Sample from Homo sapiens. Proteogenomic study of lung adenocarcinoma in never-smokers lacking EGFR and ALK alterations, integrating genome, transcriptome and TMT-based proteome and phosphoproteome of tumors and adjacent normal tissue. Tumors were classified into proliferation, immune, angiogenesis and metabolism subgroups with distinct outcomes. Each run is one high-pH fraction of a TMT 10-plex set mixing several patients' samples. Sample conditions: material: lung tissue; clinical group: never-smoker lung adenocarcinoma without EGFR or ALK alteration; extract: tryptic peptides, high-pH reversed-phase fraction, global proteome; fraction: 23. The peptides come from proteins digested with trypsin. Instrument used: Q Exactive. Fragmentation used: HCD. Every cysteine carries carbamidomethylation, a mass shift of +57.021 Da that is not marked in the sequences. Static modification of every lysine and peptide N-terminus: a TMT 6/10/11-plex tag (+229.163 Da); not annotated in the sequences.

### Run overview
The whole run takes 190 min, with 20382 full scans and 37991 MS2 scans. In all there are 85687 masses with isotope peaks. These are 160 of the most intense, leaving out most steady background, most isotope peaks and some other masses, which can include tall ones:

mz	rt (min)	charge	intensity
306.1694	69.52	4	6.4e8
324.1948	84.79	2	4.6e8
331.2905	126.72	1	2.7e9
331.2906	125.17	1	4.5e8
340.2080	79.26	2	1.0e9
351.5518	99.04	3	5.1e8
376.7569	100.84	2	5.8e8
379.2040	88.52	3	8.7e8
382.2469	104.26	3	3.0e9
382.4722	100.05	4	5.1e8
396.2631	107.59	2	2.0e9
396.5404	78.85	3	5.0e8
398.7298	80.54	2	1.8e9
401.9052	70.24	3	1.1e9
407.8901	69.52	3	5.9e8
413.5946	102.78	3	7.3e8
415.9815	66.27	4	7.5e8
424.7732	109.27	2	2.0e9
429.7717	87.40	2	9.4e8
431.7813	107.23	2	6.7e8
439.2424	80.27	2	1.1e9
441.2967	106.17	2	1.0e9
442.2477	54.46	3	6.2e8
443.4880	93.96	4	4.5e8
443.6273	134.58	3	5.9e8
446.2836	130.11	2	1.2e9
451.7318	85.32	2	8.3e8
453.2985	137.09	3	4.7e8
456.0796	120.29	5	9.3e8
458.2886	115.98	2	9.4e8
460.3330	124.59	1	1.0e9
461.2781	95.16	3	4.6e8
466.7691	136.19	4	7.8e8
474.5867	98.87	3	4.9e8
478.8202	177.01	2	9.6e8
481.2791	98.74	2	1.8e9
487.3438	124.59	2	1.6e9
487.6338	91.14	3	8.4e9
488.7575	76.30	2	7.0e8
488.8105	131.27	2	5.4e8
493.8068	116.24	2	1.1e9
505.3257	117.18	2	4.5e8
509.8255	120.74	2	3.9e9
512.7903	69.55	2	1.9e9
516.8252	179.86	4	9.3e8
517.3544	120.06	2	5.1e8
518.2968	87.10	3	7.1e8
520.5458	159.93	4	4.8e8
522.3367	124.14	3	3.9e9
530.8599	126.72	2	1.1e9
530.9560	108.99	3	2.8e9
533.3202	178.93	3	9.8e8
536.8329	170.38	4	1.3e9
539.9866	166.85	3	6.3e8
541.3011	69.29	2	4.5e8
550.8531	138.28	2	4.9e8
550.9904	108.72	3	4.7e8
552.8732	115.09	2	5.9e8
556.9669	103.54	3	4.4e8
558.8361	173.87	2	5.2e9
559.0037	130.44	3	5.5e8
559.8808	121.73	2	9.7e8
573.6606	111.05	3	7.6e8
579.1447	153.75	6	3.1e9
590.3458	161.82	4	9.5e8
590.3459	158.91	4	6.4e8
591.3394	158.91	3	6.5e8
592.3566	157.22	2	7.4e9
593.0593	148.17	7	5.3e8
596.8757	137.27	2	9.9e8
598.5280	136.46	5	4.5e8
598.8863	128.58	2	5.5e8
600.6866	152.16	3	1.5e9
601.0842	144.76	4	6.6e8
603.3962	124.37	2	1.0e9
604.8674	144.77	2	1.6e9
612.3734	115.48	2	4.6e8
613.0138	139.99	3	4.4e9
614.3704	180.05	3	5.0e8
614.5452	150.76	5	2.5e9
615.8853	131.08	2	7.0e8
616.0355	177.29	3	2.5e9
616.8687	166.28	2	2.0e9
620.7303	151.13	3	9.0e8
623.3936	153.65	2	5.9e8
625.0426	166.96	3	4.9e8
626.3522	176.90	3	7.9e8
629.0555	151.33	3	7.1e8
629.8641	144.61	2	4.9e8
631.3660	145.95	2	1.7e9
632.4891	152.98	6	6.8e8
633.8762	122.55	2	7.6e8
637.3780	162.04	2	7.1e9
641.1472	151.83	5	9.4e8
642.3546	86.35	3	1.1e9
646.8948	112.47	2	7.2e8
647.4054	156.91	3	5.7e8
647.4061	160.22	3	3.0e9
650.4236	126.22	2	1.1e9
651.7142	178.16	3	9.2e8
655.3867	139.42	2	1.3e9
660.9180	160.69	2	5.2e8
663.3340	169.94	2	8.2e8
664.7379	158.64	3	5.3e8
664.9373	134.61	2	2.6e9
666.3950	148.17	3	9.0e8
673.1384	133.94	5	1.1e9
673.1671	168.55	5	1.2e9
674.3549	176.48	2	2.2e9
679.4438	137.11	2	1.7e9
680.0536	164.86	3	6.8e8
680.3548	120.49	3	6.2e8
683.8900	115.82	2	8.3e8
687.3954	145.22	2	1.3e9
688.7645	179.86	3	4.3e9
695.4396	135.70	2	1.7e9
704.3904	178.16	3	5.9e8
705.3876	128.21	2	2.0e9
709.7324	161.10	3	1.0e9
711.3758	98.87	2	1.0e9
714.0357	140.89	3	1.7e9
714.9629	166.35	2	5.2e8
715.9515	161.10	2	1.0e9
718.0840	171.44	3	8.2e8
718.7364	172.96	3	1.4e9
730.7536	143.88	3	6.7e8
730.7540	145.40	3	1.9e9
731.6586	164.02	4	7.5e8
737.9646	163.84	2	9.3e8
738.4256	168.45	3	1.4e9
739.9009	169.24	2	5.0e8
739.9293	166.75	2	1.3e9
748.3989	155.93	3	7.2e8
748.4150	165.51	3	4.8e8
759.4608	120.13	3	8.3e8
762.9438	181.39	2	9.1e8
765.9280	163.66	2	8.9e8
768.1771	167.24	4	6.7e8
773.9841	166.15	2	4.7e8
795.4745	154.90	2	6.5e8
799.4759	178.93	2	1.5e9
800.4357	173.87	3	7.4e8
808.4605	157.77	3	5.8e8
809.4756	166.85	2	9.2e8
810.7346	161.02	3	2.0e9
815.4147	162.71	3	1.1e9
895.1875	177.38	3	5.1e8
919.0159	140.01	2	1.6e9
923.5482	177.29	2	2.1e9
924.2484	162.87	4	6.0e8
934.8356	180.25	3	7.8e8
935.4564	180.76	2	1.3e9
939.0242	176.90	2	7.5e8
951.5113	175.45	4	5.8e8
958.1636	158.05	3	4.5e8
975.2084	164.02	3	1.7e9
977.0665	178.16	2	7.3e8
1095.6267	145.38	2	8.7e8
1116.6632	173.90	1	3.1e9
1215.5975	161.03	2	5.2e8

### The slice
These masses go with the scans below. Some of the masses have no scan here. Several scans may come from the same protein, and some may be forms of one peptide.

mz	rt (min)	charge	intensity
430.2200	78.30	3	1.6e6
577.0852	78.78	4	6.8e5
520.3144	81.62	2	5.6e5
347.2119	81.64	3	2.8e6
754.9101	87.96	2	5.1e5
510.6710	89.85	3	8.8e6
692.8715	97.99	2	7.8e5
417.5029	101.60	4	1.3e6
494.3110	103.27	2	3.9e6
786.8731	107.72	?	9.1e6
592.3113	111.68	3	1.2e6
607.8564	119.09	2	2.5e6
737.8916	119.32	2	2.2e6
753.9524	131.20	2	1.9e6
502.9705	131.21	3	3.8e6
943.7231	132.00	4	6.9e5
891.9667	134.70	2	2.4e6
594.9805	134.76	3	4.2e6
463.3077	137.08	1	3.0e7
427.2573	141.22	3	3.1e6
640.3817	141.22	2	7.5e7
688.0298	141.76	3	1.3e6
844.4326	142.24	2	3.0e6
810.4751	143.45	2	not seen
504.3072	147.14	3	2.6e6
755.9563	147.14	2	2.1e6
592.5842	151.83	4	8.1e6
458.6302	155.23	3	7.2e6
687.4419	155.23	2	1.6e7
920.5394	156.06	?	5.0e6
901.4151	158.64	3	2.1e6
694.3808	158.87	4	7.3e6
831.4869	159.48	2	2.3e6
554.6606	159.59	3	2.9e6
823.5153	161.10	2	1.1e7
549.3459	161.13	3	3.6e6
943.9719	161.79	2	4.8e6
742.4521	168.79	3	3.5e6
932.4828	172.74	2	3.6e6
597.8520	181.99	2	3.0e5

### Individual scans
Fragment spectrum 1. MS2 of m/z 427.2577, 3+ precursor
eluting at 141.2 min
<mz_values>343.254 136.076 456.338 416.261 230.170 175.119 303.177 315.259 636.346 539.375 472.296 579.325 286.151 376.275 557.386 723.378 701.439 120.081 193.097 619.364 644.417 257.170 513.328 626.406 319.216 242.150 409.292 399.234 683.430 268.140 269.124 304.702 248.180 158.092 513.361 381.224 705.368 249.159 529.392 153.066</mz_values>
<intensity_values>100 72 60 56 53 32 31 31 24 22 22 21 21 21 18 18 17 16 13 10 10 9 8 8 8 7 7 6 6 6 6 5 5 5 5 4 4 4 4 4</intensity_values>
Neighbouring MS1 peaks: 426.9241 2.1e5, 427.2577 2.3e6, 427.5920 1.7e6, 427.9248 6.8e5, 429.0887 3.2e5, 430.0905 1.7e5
Possible identities:
#1 LLTSGYLQR | 99%
Protein: Ubiquitin thioesterase OTUB1 (OTUB1, Q96FW1)
Fragment assignments: y1 (175.119); y2 (303.177); y3 (416.261); y4 (579.325); y5 (636.346); y6 (723.378); b1 (343.254); b2 (456.338); b3 (557.386); b4 (644.417); b5 (701.439); y1-NH3 (158.092); y2-NH3 (286.151); y3-NH3 (399.234); y6-H2O (705.368); b3-H2O (539.375); b4-H2O (626.406); b5-H2O (683.430); a1 (315.259); a3 (529.392); LQ internal (242.150); imm. Y (136.076); tag ion (230.170)

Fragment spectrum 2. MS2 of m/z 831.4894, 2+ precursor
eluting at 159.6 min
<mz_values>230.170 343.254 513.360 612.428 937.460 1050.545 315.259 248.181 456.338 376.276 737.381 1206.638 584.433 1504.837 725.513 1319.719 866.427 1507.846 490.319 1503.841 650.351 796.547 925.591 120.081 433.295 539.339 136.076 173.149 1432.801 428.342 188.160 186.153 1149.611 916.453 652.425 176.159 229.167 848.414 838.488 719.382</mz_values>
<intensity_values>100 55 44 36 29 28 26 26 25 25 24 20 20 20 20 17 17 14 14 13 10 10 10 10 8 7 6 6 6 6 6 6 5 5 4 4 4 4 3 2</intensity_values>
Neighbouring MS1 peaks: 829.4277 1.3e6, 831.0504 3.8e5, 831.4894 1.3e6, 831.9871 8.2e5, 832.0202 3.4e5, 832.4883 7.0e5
Possible identities:
#1 LLGVLAESCGGK | 99%
Protein: Threonine--tRNA ligase, mitochondrial (TARS2, Q9BW92)
Fragment assignments: y1 (376.276); y2 (433.295); y3 (490.319); y4 (650.351); y5 (737.381); y6 (866.427); y7 (937.460); y8 (1050.545); y9 (1149.611); y10 (1206.638); y11 (1319.719); b1 (343.254); b2 (456.338); b3 (513.360); b4 (612.428); b5 (725.513); b6 (796.547); b7 (925.591); y6-H2O (848.414); a1 (315.259); a2 (428.342); a4 (584.433); tag ion (230.170)

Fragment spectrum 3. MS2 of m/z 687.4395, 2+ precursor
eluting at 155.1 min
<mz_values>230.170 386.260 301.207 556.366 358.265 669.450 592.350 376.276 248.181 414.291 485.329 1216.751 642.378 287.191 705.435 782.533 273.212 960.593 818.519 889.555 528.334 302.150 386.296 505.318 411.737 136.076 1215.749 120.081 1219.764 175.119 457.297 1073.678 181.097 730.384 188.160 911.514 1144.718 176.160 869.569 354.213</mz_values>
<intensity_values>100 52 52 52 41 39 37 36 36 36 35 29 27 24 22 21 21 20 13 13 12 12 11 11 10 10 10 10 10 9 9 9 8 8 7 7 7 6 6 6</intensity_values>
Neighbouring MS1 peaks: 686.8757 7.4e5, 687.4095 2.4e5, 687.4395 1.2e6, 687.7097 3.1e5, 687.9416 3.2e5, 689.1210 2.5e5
Possible identities:
#1 AIAALISEK | 99%
Protein: DnaJ homolog subfamily C member 10 (DNAJC10, Q8IXB1)
Fragment assignments: y1 (376.276); y2 (505.318); y3 (592.350); y4 (705.435); y5 (818.519); y6 (889.555); y7 (960.593); y8 (1073.678); b1 (301.207); b2 (414.291); b3 (485.329); b4 (556.366); b5 (669.450); b6 (782.533); b7 (869.569); y1-H2O (358.265); y8-H2O++ (528.334); a1 (273.212); a2 (386.296); tag ion (230.170)

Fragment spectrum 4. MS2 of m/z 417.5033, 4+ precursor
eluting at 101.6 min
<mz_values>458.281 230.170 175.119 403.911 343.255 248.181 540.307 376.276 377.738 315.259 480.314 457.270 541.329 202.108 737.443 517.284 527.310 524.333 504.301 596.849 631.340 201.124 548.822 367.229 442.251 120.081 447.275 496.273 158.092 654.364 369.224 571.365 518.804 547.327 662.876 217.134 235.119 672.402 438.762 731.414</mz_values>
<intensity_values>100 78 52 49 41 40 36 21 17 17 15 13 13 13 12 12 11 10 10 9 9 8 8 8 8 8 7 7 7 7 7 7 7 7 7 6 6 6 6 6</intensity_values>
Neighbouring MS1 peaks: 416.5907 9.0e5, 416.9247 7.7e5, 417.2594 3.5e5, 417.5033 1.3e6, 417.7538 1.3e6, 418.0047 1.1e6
Possible identities:
#1 IDLGERPVVQRR | 90%
Protein: TBC1 domain family member 15 (TBC1D15, Q8TC07)
Fragment assignments: y1 (175.119); y6++ (377.738); y9++ (548.822); y10+++ (403.911); y11++ (662.876); y11+++ (442.251); b1 (343.255); b2 (458.281); b3 (571.365); b6++ (457.270); y1-NH3 (158.092); y6-NH3 (737.443); y6-NH3++ (369.224); y7-NH3++ (447.275); y9-NH3++ (540.307); y10-NH3++ (596.849); y11-NH3++ (654.364); a1 (315.259); tag ion (230.170)

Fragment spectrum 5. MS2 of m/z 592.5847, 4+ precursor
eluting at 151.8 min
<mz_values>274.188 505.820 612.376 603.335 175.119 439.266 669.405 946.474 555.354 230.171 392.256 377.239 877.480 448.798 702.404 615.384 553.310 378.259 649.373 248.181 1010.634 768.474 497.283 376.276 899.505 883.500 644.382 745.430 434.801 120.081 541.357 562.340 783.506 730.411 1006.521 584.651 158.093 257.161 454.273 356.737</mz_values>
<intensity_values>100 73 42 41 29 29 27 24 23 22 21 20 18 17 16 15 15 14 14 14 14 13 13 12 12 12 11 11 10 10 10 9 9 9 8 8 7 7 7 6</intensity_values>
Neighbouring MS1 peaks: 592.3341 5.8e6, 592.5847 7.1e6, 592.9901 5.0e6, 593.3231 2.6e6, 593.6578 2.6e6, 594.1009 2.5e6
Possible identities:
#1 RVINAINVNHEFDLLDVR isolated at M+1 | 99%
Protein: Beta-1,4-mannosyl-glycoprotein 4-beta-N-acetylglucosaminyltransferase (MGAT3, Q09327)
Fragment assignments: y1 (175.119); y2 (274.188); y5 (615.384); y6 (730.411); y7 (877.480); y8 (1006.521); b4++ (356.737); b5 (783.506); b5++ (392.256); b6++ (448.798); b7 (1010.634); b7++ (505.820); b8++ (555.354); b9++ (612.376); b10+++ (454.273); b11++ (745.430); b11+++ (497.283); b13+++ (584.651); y1-NH3 (158.093); y2-NH3 (257.161); imm. F (120.081); tag ion (230.171)

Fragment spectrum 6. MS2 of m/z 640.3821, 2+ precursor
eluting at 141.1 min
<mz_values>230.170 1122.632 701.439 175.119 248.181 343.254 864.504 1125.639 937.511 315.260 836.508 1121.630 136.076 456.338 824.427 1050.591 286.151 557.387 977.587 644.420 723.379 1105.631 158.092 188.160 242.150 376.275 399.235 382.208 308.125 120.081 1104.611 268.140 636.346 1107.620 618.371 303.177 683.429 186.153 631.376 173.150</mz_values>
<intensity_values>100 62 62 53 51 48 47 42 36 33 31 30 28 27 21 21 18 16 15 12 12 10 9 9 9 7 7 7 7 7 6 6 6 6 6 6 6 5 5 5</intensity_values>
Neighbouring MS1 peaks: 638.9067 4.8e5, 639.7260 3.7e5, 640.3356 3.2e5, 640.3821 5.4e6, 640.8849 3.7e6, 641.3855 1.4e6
Same neutral mass as scan 1, in a different charge state and at about the same time. Shared peaks include that scan's b2, b3, b4, b5, y1, y2, y5 and y6.
Possible identities:
#1 LLTSGYLQR | 99%
Protein: Ubiquitin thioesterase OTUB1 (OTUB1, Q96FW1)
Fragment assignments: y1 (175.119); y2 (303.177); y5 (636.346); y6 (723.379); y7 (824.427); y8 (937.511); b1 (343.254); b2 (456.338); b3 (557.387); b4 (644.420); b5 (701.439); b6 (864.504); b7 (977.587); y1-NH3 (158.092); y2-NH3 (286.151); y3-NH3 (399.235); b5-H2O (683.429); a1 (315.260); a6 (836.508); parent-H2O++ (631.376); LQ internal (242.150); SGY internal (308.125); imm. Y (136.076); tag ion (230.170)

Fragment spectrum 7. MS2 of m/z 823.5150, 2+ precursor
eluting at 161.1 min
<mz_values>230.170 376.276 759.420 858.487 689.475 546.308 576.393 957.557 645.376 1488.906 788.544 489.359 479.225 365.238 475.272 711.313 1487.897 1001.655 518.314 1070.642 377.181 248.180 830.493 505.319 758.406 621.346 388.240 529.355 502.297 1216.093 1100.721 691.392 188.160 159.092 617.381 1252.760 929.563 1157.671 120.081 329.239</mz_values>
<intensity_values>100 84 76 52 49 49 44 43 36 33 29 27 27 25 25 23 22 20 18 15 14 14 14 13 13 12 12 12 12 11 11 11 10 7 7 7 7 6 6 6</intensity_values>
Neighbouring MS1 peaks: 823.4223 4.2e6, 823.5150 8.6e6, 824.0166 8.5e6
Possible identities:
#1 GTSAVNVVLSLK | 99%
Protein: Transcobalamin-1 (TCN1, P20061)
Fragment assignments: y1 (376.276); y2 (489.359); y3 (576.393); y4 (689.475); y5 (788.544); y7 (1001.655); y8 (1100.721); b2 (388.240); b3 (475.272); b4 (546.308); b5 (645.376); b6 (759.420); b7 (858.487); b8 (957.557); b9 (1070.642); b10 (1157.671); a4 (518.314); a5 (617.381); a7 (830.493); a8 (929.563); tag ion (230.170)

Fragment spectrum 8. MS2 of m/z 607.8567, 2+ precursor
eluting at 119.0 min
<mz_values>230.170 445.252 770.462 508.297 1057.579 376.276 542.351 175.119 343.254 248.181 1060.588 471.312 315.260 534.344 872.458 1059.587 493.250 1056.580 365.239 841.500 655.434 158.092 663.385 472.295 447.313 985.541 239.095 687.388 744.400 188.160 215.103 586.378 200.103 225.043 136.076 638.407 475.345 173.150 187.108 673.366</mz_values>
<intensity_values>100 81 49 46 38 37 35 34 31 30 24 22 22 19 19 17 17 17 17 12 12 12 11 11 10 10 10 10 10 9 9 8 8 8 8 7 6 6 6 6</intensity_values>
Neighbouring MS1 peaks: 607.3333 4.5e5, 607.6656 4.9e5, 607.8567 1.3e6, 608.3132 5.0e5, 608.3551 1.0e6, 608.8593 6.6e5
Possible identities:
#1 LQALDAQAR | 99%
Protein: Ras association domain-containing protein 7 (RASSF7, Q02833)
Fragment assignments: y1 (175.119); y4 (445.252); y6 (673.366); y7 (744.400); y8 (872.458); b1 (343.254); b2 (471.312); b3 (542.351); b4 (655.434); b5 (770.462); b6 (841.500); y1-NH3 (158.092); b4-NH3 (638.407); a1 (315.260); QA internal (200.103); tag ion (230.170)

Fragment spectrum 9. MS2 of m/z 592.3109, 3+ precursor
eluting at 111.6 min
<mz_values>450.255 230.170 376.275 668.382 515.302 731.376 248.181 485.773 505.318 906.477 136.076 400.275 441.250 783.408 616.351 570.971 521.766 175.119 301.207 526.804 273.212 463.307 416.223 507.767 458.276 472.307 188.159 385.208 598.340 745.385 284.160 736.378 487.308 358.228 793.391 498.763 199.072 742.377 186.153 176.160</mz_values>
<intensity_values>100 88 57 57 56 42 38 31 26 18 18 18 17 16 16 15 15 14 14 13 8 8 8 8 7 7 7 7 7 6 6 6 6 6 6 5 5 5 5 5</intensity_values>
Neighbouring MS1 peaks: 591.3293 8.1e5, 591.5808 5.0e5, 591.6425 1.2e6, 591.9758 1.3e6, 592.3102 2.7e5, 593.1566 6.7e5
Possible identities:
#1 AVDTDM[+15.9949]IDYEK isolated at M+1 | 90%
Protein: Nucleoside diphosphate phosphatase ENTPD5 (ENTPD5, O75356)
Fragment assignments: y1 (376.275); y2 (505.318); y3 (668.382); y4 (783.408); b1 (301.207); b2 (400.275); b3 (515.302); b4 (616.351); b5 (731.376); b4-H2O (598.340); a1 (273.212); a3 (487.308); imm. Y (136.076); tag ion (230.170)

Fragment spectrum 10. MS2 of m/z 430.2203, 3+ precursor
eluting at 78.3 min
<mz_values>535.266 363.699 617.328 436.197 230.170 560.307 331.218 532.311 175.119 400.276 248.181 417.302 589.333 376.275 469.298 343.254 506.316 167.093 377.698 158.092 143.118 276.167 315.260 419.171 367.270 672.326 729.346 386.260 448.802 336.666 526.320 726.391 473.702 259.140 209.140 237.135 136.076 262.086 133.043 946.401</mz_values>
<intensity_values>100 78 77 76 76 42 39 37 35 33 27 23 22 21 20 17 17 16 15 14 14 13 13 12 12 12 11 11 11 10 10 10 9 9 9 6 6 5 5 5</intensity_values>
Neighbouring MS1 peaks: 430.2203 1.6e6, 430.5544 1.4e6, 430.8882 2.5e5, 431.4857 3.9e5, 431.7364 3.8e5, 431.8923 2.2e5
Possible identities:
#1 LGCGHVCTR | 99%
Protein: NFX1-type zinc finger-containing protein 1 (ZNFX1, Q9P2E3)
Fragment assignments: y1 (175.119); y2 (276.167); y3 (436.197); y4 (535.266); y5 (672.326); y5++ (336.666); y6 (729.346); y8 (946.401); y8++ (473.702); b1 (343.254); b2 (400.276); b3 (560.307); b4 (617.328); b5++ (377.698); y1-NH3 (158.092); y2-NH3 (259.140); y3-NH3 (419.171); a1 (315.260); a3 (532.311); a4 (589.333); HV-CO internal (209.140); HV internal (237.135); CT internal (262.086); imm. C(cam) (133.043); tag ion (230.170)

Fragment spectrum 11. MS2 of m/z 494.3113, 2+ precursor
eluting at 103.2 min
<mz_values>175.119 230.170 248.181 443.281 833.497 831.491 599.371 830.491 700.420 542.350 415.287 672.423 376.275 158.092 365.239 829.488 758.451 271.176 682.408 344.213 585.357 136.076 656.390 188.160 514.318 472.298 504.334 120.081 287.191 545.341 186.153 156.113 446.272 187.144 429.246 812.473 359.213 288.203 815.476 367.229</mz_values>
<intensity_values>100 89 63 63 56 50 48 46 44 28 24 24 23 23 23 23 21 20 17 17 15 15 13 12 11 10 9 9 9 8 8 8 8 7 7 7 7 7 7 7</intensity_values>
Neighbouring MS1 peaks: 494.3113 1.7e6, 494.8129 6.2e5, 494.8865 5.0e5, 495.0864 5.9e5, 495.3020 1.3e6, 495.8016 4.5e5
Possible identities:
#1 GGVVGTLR | 99%
Protein: Protein HGH1 homolog (HGH1, Q9BTY7)
Fragment assignments: y1 (175.119); y2 (288.203); y4 (446.272); y5 (545.341); b1 (287.191); b2 (344.213); b3 (443.281); b4 (542.350); b5 (599.371); b6 (700.420); y1-NH3 (158.092); y2-NH3 (271.176); y4-NH3 (429.246); b6-H2O (682.408); a3 (415.287); a6 (672.423); tag ion (230.170)

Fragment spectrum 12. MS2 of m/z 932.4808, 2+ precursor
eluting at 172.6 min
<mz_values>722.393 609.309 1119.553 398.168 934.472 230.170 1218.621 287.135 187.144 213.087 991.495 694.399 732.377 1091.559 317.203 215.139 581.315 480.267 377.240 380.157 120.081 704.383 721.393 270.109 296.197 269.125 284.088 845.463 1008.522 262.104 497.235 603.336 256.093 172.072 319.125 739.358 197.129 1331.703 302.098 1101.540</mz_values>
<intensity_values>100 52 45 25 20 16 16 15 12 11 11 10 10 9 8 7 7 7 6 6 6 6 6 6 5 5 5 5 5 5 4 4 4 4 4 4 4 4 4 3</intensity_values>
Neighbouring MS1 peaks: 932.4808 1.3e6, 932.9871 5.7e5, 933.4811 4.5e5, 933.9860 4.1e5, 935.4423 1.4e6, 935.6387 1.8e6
Possible identities:
#1 SYELPDGQVITIGNE | 99%
Protein: Actin, cytoplasmic 2 (ACTG1, P63261) (or a close relative)
Fragment assignments: y2 (262.104); y3 (319.125); b1 (317.203); b2 (480.267); b3 (609.309); b4 (722.393); b6 (934.472); b7 (991.495); b8 (1119.553); b9 (1218.621); b10 (1331.703); y3-NH3 (302.098); b4-H2O (704.383); b8-H2O (1101.540); a3 (581.315); a4 (694.399); a8 (1091.559); GN internal (172.072); IT-CO internal (187.144); IT-H2O internal (197.129); PD internal (213.087); IT internal (215.139); PDG internal (270.109); PDGQ internal (398.168); PDGQV internal (497.235); tag ion (230.170)

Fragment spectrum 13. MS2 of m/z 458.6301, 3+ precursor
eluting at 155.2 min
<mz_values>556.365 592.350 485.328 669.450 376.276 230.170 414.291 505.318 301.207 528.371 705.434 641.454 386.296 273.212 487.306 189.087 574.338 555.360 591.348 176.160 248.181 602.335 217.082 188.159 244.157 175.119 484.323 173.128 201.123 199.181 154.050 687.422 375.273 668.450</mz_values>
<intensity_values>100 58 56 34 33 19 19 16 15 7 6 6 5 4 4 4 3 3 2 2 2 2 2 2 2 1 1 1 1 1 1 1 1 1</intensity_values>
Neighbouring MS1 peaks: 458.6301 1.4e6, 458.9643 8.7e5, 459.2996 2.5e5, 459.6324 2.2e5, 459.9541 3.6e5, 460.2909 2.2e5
Same neutral mass as scan 3, at another charge and at about the same time. Shared peaks include that scan's b2, b3, b4, b5, y1, y2, y3 and y4.
Possible identities:
#1 AIAALISEK | 99%
Protein: DnaJ homolog subfamily C member 10 (DNAJC10, Q8IXB1)
Fragment assignments: y1 (376.276); y2 (505.318); y3 (592.350); y4 (705.434); b1 (301.207); b2 (414.291); b3 (485.328); b4 (556.365); b5 (669.450); y2-H2O (487.306); y2-H2O++ (244.157); y3-H2O (574.338); y4-H2O (687.422); a1 (273.212); a2 (386.296); a4 (528.371); a5 (641.454); IS-CO internal (173.128); SE-CO internal (189.087); IS internal (201.123); SE internal (217.082); tag ion (230.170)

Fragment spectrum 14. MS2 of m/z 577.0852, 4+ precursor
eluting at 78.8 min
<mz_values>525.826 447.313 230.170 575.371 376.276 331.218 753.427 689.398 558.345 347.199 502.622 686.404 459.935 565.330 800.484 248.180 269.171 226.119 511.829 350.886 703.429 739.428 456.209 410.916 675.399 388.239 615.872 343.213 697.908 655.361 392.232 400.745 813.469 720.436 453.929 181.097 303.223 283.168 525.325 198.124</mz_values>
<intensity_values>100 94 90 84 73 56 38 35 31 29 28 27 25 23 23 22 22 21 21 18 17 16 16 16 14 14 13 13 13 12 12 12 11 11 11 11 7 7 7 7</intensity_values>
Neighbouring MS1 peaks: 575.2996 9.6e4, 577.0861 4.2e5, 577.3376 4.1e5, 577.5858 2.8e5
Possible identities:
#1 TPHQKPTEQPQQAK | 99%
Protein: NFX1-type zinc finger-containing protein 1 (ZNFX1, Q9P2E3)
Fragment assignments: y1 (376.276); y2 (447.313); y3 (575.371); y4 (703.429); y5 (800.484); y5++ (400.745); b1 (331.218); b3 (565.330); b3++ (283.168); b4++ (347.199); b5++ (525.826); b5+++ (350.886); b8++ (689.398); b8+++ (459.935); b9++ (753.427); b9+++ (502.622); y3-NH3 (558.345); y4-NH3 (686.404); y5-NH3++ (392.232); b7-H2O++ (615.872); a1 (303.223); QP-CO internal (198.124); QP internal (226.119); PTEQ internal (456.209); PHQK internal (720.436); tag ion (230.170)

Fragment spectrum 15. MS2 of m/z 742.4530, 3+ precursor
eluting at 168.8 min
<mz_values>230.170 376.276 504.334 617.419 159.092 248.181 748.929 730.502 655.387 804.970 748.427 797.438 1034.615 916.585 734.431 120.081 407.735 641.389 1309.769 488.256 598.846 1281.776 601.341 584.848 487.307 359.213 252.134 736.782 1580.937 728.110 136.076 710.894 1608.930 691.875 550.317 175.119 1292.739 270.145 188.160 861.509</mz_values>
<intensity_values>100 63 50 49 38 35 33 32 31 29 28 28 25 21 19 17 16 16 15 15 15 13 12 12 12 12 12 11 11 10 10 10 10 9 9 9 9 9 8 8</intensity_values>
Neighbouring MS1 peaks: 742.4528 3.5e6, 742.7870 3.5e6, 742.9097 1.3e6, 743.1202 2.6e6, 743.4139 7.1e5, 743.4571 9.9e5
Possible identities:
#1 EELGRPATLLWLIQK | 99%
Protein: Small subunit processome component 20 homolog (UTP20, O75691)
Fragment assignments: y1 (376.276); y2 (504.334); y3 (617.419); y4 (730.502); y5 (916.585); b1 (359.213); b2 (488.256); b3 (601.341); b5++ (407.735); b9++ (598.846); b10 (1309.769); b10++ (655.387); b11++ (748.427); b12 (1608.930); b12++ (804.970); b13++ (861.509); y2-NH3 (487.307); b5-NH3 (797.438); b10-NH3 (1292.739); a10 (1281.776); a12 (1580.937); parent-NH3+++ (736.782); PAT-H2O internal (252.134); PAT internal (270.145); imm. W (159.092); tag ion (230.170); b11++ iso1 (748.929)

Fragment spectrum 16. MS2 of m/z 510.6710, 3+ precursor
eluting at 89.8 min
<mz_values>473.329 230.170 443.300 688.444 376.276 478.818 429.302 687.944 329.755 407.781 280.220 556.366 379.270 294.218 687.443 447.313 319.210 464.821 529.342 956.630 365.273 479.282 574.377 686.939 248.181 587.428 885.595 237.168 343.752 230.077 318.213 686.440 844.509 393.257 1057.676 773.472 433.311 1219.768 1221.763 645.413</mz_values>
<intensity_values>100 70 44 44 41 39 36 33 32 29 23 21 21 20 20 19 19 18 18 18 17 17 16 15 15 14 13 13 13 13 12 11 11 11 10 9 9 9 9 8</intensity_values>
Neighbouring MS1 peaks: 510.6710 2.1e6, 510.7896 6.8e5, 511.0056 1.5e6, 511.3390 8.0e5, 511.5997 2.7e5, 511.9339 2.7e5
Possible identities:
#1 KVAGAATPK | 99%
Protein: Histone H1.3 (H1-3, P16402)
Fragment assignments: y1 (376.276); y2 (473.329); y2++ (237.168); y3 (574.377); y4 (645.413); y6 (773.472); y7 (844.509); b1 (587.428); b1++ (294.218); b2++ (343.752); b3++ (379.270); b4++ (407.781); b5 (885.595); b5++ (443.300); b6 (956.630); b6++ (478.818); b7 (1057.676); b7++ (529.342); y3-H2O (556.366); tag ion (230.170)

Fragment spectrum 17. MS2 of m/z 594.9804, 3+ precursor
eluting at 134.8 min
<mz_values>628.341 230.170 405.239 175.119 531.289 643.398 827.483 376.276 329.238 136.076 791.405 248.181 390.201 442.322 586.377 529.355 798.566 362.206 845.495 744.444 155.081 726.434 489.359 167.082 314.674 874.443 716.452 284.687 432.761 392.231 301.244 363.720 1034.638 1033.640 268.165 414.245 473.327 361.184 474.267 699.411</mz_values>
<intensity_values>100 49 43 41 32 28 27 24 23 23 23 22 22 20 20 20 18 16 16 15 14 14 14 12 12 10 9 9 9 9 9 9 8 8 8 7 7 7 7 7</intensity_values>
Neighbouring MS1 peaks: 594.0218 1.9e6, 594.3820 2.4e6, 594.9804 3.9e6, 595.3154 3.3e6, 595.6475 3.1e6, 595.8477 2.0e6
Possible identities:
#1 VLSGGTTM[+15.9949]YPGIADR | 99%
Protein: Actin, cytoplasmic 2 (ACTG1, P63261) (or a close relative)
Fragment assignments: y1 (175.119); y3 (361.184); y4 (474.267); y5 (531.289); y6 (628.341); y6++ (314.674); y7 (791.405); b1 (329.238); b2 (442.322); b3 (529.355); b4 (586.377); b5 (643.398); b6 (744.444); b7 (845.495); y8-CH4SO (874.443); b6-H2O (726.434); b7-H2O (827.483); a1 (301.244); a6 (716.452); PG internal (155.081); PGI internal (268.165); imm. Y (136.076); tag ion (230.170)

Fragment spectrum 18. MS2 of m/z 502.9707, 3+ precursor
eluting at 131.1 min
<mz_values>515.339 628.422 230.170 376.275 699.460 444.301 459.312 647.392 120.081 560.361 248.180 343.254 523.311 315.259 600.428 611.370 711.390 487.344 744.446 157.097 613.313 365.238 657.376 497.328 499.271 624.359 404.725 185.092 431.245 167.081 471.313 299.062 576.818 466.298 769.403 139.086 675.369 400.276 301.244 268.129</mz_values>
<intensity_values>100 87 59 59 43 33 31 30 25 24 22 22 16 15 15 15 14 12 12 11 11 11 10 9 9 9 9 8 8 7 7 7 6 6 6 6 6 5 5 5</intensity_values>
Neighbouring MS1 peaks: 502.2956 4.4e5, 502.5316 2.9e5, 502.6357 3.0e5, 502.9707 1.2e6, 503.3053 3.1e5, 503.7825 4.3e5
Possible identities:
#1 ITALAPSTM[+15.9949]K | 99%
Protein: Actin, cytoplasmic 2 (ACTG1, P63261) (or a close relative)
Fragment assignments: y1 (376.275); y2 (523.311); y3 (624.359); y4 (711.390); y5++ (404.725); b1 (343.254); b2 (444.301); b3 (515.339); b4 (628.422); b5 (699.460); y2-CH4SO (459.312); y3-CH4SO (560.361); y4-CH4SO (647.392); y5-CH4SO (744.446); b3-H2O (497.328); a1 (315.259); a3 (487.344); a4 (600.428); PS-CO internal (157.097); PS-H2O internal (167.081); PS internal (185.092); tag ion (230.170)

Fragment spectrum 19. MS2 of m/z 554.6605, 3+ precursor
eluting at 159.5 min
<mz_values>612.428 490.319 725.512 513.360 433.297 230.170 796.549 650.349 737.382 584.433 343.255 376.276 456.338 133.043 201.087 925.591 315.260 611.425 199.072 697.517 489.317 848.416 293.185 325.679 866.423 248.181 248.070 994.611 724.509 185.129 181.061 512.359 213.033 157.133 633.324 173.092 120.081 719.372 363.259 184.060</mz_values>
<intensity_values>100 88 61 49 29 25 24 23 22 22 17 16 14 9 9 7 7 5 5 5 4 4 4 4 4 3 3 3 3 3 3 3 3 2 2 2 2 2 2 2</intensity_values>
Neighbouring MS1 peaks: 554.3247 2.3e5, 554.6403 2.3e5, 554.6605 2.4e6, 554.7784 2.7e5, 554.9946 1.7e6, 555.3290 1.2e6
Same neutral mass as scan 2, in a different charge state and at about the same time. Recurring here: that scan's b6, b7, y1, y2, y3, y4, y5 and y6.
Possible identities:
#1 LLGVLAESCGGK | 99%
Protein: Threonine--tRNA ligase, mitochondrial (TARS2, Q9BW92)
Fragment assignments: y1 (376.276); y2 (433.297); y3 (490.319); y4 (650.349); y4++ (325.679); y5 (737.382); y6 (866.423); b1 (343.255); b2 (456.338); b3 (513.360); b4 (612.428); b5 (725.512); b6 (796.549); b7 (925.591); y4-NH3 (633.324); y5-H2O (719.372); y6-H2O (848.416); b8-H2O (994.611); a1 (315.260); a4 (584.433); a5 (697.517); LA-CO internal (157.133); AE-CO internal (173.092); LA internal (185.129); AE internal (201.087); SC internal (248.070); imm. C(cam) (133.043); tag ion (230.170)

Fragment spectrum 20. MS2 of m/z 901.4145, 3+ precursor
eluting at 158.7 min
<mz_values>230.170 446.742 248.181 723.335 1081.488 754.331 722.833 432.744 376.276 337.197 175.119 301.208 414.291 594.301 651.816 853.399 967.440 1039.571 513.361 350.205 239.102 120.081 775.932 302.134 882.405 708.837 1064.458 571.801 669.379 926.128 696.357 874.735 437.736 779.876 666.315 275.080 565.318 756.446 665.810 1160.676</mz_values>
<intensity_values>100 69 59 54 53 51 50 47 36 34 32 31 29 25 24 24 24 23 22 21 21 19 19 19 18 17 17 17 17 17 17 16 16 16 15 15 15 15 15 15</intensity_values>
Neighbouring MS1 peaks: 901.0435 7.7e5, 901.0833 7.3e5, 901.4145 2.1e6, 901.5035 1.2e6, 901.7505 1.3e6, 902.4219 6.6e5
Possible identities:
#1 FSTMPFM[+15.9949]FCNINNVCNFASR | 85%
Protein: Collagen alpha-5(IV) chain (COL4A5, P29400)
Fragment assignments: y1 (175.119); y5 (594.301); y6 (754.331); y7 (853.399); y8 (967.440); y9 (1081.488); b3 (565.318); b4 (696.357); y9-NH3 (1064.458); imm. F (120.081); tag ion (230.170)

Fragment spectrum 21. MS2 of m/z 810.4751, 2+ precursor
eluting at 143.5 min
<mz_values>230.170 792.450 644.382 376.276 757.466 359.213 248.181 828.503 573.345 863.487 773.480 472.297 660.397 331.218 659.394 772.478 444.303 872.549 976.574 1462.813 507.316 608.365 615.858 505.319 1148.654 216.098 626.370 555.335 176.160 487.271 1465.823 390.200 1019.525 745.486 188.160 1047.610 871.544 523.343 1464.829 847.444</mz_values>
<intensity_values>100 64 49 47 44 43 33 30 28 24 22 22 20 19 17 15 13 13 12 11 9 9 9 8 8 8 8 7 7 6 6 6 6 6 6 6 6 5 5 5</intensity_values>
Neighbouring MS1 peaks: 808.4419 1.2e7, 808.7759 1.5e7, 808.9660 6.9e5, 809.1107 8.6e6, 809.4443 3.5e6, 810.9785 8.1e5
Possible identities:
#1 EITALAPSTMK | 99%
Protein: Actin, cytoplasmic 2 (ACTG1, P63261) (or a close relative)
Fragment assignments: y1 (376.276); y2 (507.316); y3 (608.365); y5 (792.450); y6 (863.487); y7 (976.574); y8 (1047.610); y9 (1148.654); b1 (359.213); b2 (472.297); b3 (573.345); b4 (644.382); b5 (757.466); b6 (828.503); b3-H2O (555.335); b4-H2O (626.370); a1 (331.218); a2 (444.303); tag ion (230.170)

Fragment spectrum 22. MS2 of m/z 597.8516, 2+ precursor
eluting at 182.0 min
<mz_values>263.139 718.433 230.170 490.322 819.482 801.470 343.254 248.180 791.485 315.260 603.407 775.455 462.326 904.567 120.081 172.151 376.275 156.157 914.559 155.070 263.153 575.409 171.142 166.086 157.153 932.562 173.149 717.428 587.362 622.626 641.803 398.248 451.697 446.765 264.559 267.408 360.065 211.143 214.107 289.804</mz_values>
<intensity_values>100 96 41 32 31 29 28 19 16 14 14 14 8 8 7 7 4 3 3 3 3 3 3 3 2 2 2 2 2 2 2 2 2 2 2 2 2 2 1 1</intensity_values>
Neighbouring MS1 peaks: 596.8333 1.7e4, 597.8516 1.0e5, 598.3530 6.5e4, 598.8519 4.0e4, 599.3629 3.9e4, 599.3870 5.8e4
Possible identities:
#1 LFLDTLPF | 99%
Protein: Nuclear receptor subfamily 4 group A member 2 (NR4A2, P43354) (or a close relative)
Fragment assignments: y1 (166.086); y2 (263.139); b1 (343.254); b2 (490.322); b3 (603.407); b4 (718.433); b5 (819.482); b6 (932.562); b5-H2O (801.470); b6-H2O (914.559); a1 (315.260); a2 (462.326); a3 (575.409); a5 (791.485); a6 (904.567); LP internal (211.143); imm. F (120.081); tag ion (230.170)

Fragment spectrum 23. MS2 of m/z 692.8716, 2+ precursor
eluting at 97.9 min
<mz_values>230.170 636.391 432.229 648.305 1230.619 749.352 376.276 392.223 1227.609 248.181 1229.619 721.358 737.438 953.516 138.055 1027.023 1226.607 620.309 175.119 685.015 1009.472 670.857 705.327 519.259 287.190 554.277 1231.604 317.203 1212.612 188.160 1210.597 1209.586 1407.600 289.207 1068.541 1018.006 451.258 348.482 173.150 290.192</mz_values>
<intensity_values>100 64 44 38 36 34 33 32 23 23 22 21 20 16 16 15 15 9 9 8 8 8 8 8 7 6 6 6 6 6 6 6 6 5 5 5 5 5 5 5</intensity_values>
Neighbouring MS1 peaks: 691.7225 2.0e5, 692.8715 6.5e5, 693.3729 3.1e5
Possible identities:
#1 SDSETPYK | 99%
Protein: Cytochrome c oxidase assembly protein COX18, mitochondrial (COX18, Q8N8Q8)
Fragment assignments: y1 (376.276); y3 (636.391); y4 (737.438); y6 (953.516); y7 (1068.541); b1 (317.203); b2 (432.229); b3 (519.259); b4 (648.305); b5 (749.352); b7 (1009.472); a1 (289.207); a4 (620.309); a5 (721.358); tag ion (230.170)

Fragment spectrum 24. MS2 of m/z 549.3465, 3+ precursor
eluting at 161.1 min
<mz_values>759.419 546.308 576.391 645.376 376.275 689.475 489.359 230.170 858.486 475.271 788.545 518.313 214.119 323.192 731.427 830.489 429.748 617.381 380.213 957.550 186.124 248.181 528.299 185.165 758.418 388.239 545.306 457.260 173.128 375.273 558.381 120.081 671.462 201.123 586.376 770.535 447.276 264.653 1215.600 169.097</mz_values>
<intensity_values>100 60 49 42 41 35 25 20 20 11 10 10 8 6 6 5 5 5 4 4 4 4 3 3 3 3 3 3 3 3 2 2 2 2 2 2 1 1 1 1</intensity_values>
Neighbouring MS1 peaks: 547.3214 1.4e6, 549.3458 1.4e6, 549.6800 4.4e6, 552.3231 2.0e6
Same neutral mass as scan 7, in a different charge state and at about the same time. Recurring here: that scan's b6, b7, b8, y1, y2, y3, y4 and y5.
Possible identities:
#1 GTSAVNVVLSLK | 99%
Protein: Transcobalamin-1 (TCN1, P20061)
Fragment assignments: y1 (376.275); y2 (489.359); y3 (576.391); y4 (689.475); y5 (788.545); b2 (388.239); b3 (475.271); b4 (546.308); b5 (645.376); b6 (759.419); b7 (858.486); b8 (957.550); y3-H2O (558.381); y4-H2O (671.462); y5-H2O (770.535); b3-H2O (457.260); b4-H2O (528.299); a3 (447.276); a4 (518.313); a5 (617.381); a6 (731.427); a7 (830.489); LS-CO internal (173.128); VN-CO internal (186.124); LS internal (201.123); VN internal (214.119); tag ion (230.170)

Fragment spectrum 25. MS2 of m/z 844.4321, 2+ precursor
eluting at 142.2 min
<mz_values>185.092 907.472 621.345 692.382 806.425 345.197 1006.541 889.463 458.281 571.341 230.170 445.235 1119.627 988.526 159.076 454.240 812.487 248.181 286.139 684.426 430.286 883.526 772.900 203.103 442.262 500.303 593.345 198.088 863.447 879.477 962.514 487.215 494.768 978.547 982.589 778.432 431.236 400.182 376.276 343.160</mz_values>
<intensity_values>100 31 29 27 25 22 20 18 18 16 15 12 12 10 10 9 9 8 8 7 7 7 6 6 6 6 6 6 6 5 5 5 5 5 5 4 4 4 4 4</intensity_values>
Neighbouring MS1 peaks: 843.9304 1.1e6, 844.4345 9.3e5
Possible identities:
#1 DLYANTVLSGGTTM[+15.9949] | 90%
Protein: Actin, cytoplasmic 2 (ACTG1, P63261) (or a close relative)
Fragment assignments: b1 (345.197); b2 (458.281); b3 (621.345); b4 (692.382); b5 (806.425); b6 (907.472); b7 (1006.541); b8 (1119.627); y2-CH4SO (203.103); b6-H2O (889.463); b7-H2O (988.526); a2 (430.286); a3 (593.345); a5 (778.432); a6 (879.477); a7 (978.547); GT internal (159.076); tag ion (230.170)

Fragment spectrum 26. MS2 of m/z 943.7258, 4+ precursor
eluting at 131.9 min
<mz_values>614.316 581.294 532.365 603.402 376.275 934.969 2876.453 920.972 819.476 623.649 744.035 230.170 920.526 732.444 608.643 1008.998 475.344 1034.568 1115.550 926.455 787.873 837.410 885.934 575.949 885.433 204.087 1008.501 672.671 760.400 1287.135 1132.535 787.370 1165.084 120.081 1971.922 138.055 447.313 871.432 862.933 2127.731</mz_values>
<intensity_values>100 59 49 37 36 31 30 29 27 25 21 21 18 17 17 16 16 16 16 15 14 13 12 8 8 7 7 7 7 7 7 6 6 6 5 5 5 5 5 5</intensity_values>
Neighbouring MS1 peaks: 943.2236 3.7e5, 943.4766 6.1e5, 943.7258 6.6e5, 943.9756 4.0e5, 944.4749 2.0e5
Possible identities:
#1 SNSLENEEGRGGNM[+15.9949]LVFVDVENTNTSEAGVK isolated at M+1 | 85%
Protein: Trafficking protein particle complex subunit 8 (TRAPPC8, Q9Y2L5)
Fragment assignments: y1 (376.275); y2 (475.344); y3 (532.365); y4 (603.402); y5 (732.444); y6 (819.476); y7 (920.526); y8 (1034.568); b5 (760.400); b8 (1132.535); b13++ (787.370); imm. F (120.081); tag ion (230.170); b13++ iso1 (787.873)

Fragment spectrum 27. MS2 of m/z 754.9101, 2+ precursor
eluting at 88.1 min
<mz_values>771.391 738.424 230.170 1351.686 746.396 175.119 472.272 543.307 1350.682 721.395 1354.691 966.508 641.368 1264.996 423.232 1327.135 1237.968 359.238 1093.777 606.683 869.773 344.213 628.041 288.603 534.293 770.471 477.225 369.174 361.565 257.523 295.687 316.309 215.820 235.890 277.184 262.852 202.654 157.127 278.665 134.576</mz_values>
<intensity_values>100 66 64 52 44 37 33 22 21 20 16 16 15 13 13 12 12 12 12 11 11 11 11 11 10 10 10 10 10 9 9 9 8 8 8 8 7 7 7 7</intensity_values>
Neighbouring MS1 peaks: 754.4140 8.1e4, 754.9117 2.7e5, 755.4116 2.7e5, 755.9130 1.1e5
Possible identities:
#1 NQANNPPANALR | 99%
Protein: NFX1-type zinc finger-containing protein 1 (ZNFX1, Q9P2E3)
Fragment assignments: y1 (175.119); y3 (359.238); y6 (641.368); y7 (738.424); y9 (966.508); b1 (344.213); b2 (472.272); b3 (543.307); b5 (771.391); y7-NH3 (721.395); parent-NH3++ (746.396); tag ion (230.170)

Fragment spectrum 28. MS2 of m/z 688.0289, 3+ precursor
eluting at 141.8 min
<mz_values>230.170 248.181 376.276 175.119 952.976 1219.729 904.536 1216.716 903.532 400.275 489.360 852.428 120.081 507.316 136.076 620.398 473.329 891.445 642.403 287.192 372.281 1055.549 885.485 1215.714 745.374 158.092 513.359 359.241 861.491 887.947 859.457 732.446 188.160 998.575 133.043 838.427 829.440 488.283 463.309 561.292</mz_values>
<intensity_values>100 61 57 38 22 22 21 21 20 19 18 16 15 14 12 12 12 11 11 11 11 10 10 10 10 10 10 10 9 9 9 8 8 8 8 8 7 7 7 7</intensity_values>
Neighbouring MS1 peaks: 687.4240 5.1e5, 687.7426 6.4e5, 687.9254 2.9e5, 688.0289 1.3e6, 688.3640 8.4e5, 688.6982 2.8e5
Possible identities:
#1 MEATTAGVGRLEEEALR | 90%
Protein: Coiled-coil domain-containing protein 12 (CCDC12, Q8WUD4)
Fragment assignments: y1 (175.119); y3 (359.241); y4 (488.283); y7 (859.457); b3 (561.292); b7 (891.445); b14++ (852.428); b15++ (887.947); y1-NH3 (158.092); y9-NH3 (1055.549); b5-H2O (745.374); tag ion (230.170)
Further peaks fit a co-eluting peptide: GLLENELK [z=2] - y1 (376.276); b2 (400.275); y2 (489.360); b3 (513.359); b4 (642.403); y4 (732.446); y5 (861.491); b6 (885.485); b7 (998.575)

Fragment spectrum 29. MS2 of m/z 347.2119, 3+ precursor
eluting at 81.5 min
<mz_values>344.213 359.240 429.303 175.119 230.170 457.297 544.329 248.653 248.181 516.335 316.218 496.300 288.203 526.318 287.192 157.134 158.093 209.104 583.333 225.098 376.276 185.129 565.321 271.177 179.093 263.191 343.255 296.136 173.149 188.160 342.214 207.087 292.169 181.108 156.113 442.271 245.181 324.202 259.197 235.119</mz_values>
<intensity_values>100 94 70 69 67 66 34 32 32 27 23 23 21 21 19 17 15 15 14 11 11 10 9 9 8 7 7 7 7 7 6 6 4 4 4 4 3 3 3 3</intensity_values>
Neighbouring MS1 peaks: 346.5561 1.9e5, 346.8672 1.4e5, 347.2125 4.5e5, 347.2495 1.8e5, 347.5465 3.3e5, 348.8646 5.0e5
Possible identities:
#1 GGLSHALR | 99%
Protein: TBC1 domain family member 15 (TBC1D15, Q8TC07)
Fragment assignments: y1 (175.119); y2 (288.203); y3 (359.240); y4 (496.300); y4++ (248.653); y5 (583.333); y5++ (292.169); b1 (287.192); b2 (344.213); b3 (457.297); b4 (544.329); y1-NH3 (158.093); y2-NH3 (271.177); y3-NH3 (342.214); y5-H2O (565.321); b4-H2O (526.318); a1 (259.197); a2 (316.218); a3 (429.303); a4 (516.335); AL-CO internal (157.134); HA-CO internal (181.108); AL internal (185.129); SH-H2O internal (207.087); HA internal (209.104); SH internal (225.098); SHA internal (296.136); tag ion (230.170)

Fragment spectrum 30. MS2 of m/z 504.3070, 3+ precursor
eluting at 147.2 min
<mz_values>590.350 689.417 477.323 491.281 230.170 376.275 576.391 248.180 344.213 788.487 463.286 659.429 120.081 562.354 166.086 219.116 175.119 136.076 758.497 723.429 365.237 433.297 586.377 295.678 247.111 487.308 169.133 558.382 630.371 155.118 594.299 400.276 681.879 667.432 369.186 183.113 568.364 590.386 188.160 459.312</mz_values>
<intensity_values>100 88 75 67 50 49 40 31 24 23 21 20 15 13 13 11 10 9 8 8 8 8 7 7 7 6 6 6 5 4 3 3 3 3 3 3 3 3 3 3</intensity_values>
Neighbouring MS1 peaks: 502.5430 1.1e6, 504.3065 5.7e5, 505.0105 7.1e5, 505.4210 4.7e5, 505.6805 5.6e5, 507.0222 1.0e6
Possible identities:
#1 NFVVVM[+15.9949]VTK | 99%
Protein: UV excision repair protein RAD23 homolog B (RAD23B, P54727) (or a close relative)
Fragment assignments: y1 (376.275); y2 (477.323); y3 (576.391); y4 (723.429); b1 (344.213); b2 (491.281); b3 (590.350); b4 (689.417); b5 (788.487); y2-H2O (459.312); y3-H2O (558.382); y4-CH4SO (659.429); y5-CH4SO (758.497); a2 (463.286); a3 (562.354); VM[+15.9949]-CO internal (219.116); VM[+15.9949] internal (247.111); imm. F (120.081); tag ion (230.170)

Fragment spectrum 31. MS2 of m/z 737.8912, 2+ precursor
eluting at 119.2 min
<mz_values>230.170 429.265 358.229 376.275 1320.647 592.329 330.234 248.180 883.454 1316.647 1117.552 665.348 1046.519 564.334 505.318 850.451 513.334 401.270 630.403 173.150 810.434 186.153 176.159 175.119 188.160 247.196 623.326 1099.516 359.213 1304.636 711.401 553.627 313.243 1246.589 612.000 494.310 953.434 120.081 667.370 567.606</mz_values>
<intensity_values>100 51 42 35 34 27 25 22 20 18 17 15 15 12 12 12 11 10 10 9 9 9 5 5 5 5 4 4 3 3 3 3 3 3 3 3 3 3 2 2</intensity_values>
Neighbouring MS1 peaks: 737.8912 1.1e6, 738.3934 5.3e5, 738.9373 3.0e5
Possible identities:
#1 QAYFACEK | 99%
Protein: UV excision repair protein RAD23 homolog B (RAD23B, P54727) (or a close relative)
Fragment assignments: y1 (376.275); y2 (505.318); y3 (665.348); y5 (883.454); y6 (1046.519); y7 (1117.552); b1 (358.229); b2 (429.265); b3 (592.329); b5 (810.434); b7 (1099.516); b6-NH3 (953.434); a1 (330.234); a2 (401.270); a3 (564.334); imm. F (120.081); tag ion (230.170)

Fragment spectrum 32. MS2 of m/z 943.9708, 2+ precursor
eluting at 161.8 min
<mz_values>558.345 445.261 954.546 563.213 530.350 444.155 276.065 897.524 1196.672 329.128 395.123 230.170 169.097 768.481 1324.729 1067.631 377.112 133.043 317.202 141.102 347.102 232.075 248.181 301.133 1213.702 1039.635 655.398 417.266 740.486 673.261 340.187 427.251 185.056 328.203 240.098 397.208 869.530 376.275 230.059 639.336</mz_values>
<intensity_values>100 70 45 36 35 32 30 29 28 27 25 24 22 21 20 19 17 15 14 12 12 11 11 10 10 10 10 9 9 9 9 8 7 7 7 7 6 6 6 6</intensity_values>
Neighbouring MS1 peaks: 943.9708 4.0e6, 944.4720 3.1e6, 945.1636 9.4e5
Possible identities:
#1 SQLPLEGLEQPACDT | 99%
Protein: Serine/threonine-protein kinase MRCK beta (CDC42BPB, Q9Y5S2)
Fragment assignments: y3 (395.123); y5 (563.213); b1 (317.202); b2 (445.261); b3 (558.345); b4 (655.398); b5 (768.481); b6 (897.524); b7 (954.546); b8 (1067.631); b9 (1196.672); b10 (1324.729); y3-H2O (377.112); y6-H2O (673.261); b2-H2O (427.251); a2 (417.266); a3 (530.350); a5 (740.486); a6 (869.530); a8 (1039.635); PA-CO internal (141.102); PA internal (169.097); AC internal (232.075); CD internal (276.065); PAC internal (329.128); PLE internal (340.187); ACD internal (347.102); PLEG internal (397.208); PACD internal (444.155); PLEGLE internal (639.336); imm. C(cam) (133.043); tag ion (230.170)

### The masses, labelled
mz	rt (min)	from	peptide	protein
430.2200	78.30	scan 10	LGCGHVCTR	ZNFX1
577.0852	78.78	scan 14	TPHQKPTEQPQQAK	ZNFX1
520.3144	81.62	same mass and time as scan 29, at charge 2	GGLSHALR	TBC1D15
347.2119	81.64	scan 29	GGLSHALR	TBC1D15
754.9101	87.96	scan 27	NQANNPPANALR	ZNFX1
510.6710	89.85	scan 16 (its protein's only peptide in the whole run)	KVAGAATPK	H1-3 (rests on one peptide)
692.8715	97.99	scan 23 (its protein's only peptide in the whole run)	SDSETPYK	COX18 (rests on one peptide)
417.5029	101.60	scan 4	IDLGERPVVQRR	TBC1D15
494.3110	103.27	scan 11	GGVVGTLR	HGH1
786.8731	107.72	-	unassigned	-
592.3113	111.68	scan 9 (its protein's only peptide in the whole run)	AVDTDM[+15.9949]IDYEK isolated at M+1	ENTPD5 (rests on one peptide)
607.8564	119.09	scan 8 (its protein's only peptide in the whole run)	LQALDAQAR	RASSF7 (rests on one peptide)
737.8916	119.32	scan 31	QAYFACEK	RAD23B (or a close relative)
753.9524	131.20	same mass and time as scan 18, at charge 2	ITALAPSTM[+15.9949]K	ACTG1 (or a close relative)
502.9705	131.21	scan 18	ITALAPSTM[+15.9949]K	ACTG1 (or a close relative)
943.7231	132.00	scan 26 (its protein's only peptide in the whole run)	SNSLENEEGRGGNM[+15.9949]LVFVDVENTNTSEAGVK isolated at M+1	TRAPPC8 (rests on one peptide)
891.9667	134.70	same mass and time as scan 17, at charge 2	VLSGGTTM[+15.9949]YPGIADR	ACTG1 (or a close relative)
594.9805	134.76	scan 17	VLSGGTTM[+15.9949]YPGIADR	ACTG1 (or a close relative)
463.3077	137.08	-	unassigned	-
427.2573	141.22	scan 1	LLTSGYLQR	OTUB1
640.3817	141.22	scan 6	LLTSGYLQR	OTUB1
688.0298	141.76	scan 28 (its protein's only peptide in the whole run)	MEATTAGVGRLEEEALR	CCDC12 (rests on one peptide)
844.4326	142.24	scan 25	DLYANTVLSGGTTM[+15.9949]	ACTG1 (or a close relative)
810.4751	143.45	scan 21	EITALAPSTMK	ACTG1 (or a close relative)
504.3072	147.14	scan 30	NFVVVM[+15.9949]VTK	RAD23B (or a close relative)
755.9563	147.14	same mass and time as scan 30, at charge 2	NFVVVM[+15.9949]VTK	RAD23B (or a close relative)
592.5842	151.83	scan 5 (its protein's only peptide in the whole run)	RVINAINVNHEFDLLDVR isolated at M+1	MGAT3 (rests on one peptide)
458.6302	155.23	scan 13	AIAALISEK	DNAJC10
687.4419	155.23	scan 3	AIAALISEK	DNAJC10
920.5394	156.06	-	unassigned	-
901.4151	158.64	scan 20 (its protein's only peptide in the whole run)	FSTMPFM[+15.9949]FCNINNVCNFASR	COL4A5 (rests on one peptide)
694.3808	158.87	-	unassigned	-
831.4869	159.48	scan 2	LLGVLAESCGGK	TARS2
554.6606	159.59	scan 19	LLGVLAESCGGK	TARS2
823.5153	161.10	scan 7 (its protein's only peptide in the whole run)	GTSAVNVVLSLK	TCN1 (rests on one peptide)
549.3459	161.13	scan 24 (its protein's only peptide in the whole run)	GTSAVNVVLSLK	TCN1 (rests on one peptide)
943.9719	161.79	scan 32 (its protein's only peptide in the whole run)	SQLPLEGLEQPACDT	CDC42BPB (rests on one peptide)
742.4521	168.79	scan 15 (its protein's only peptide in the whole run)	EELGRPATLLWLIQK	UTP20 (rests on one peptide)
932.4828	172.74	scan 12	SYELPDGQVITIGNE	ACTG1 (or a close relative)
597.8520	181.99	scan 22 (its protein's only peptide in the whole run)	LFLDTLPF	NR4A2 (or a close relative) (rests on one peptide)

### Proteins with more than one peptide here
- Scans 4 and 29: 2 peptides of TBC1 domain family member 15 (TBC1D15, Q8TC07). These scans cover residues 303-314 and 345-352 of its 691 residues.
- Scans 10, 14 and 27: 3 peptides of NFX1-type zinc finger-containing protein 1 (ZNFX1, Q9P2E3). These scans cover residues 33-44, 129-142 and 1296-1304 of its 1918 residues.
- Scans 12, 17, 18, 21 and 25: 5 peptides of Actin, cytoplasmic 2 (ACTG1, P63261). These scans cover residues 239-253, 292-312 and 316-326 of its 375 residues. Each could also come from a close relative.
- Scans 30 and 31: 2 peptides of UV excision repair protein RAD23 homolog B (RAD23B, P54727). These scans cover residues 68-76 and 385-392 of its 409 residues. Each could also come from a close relative.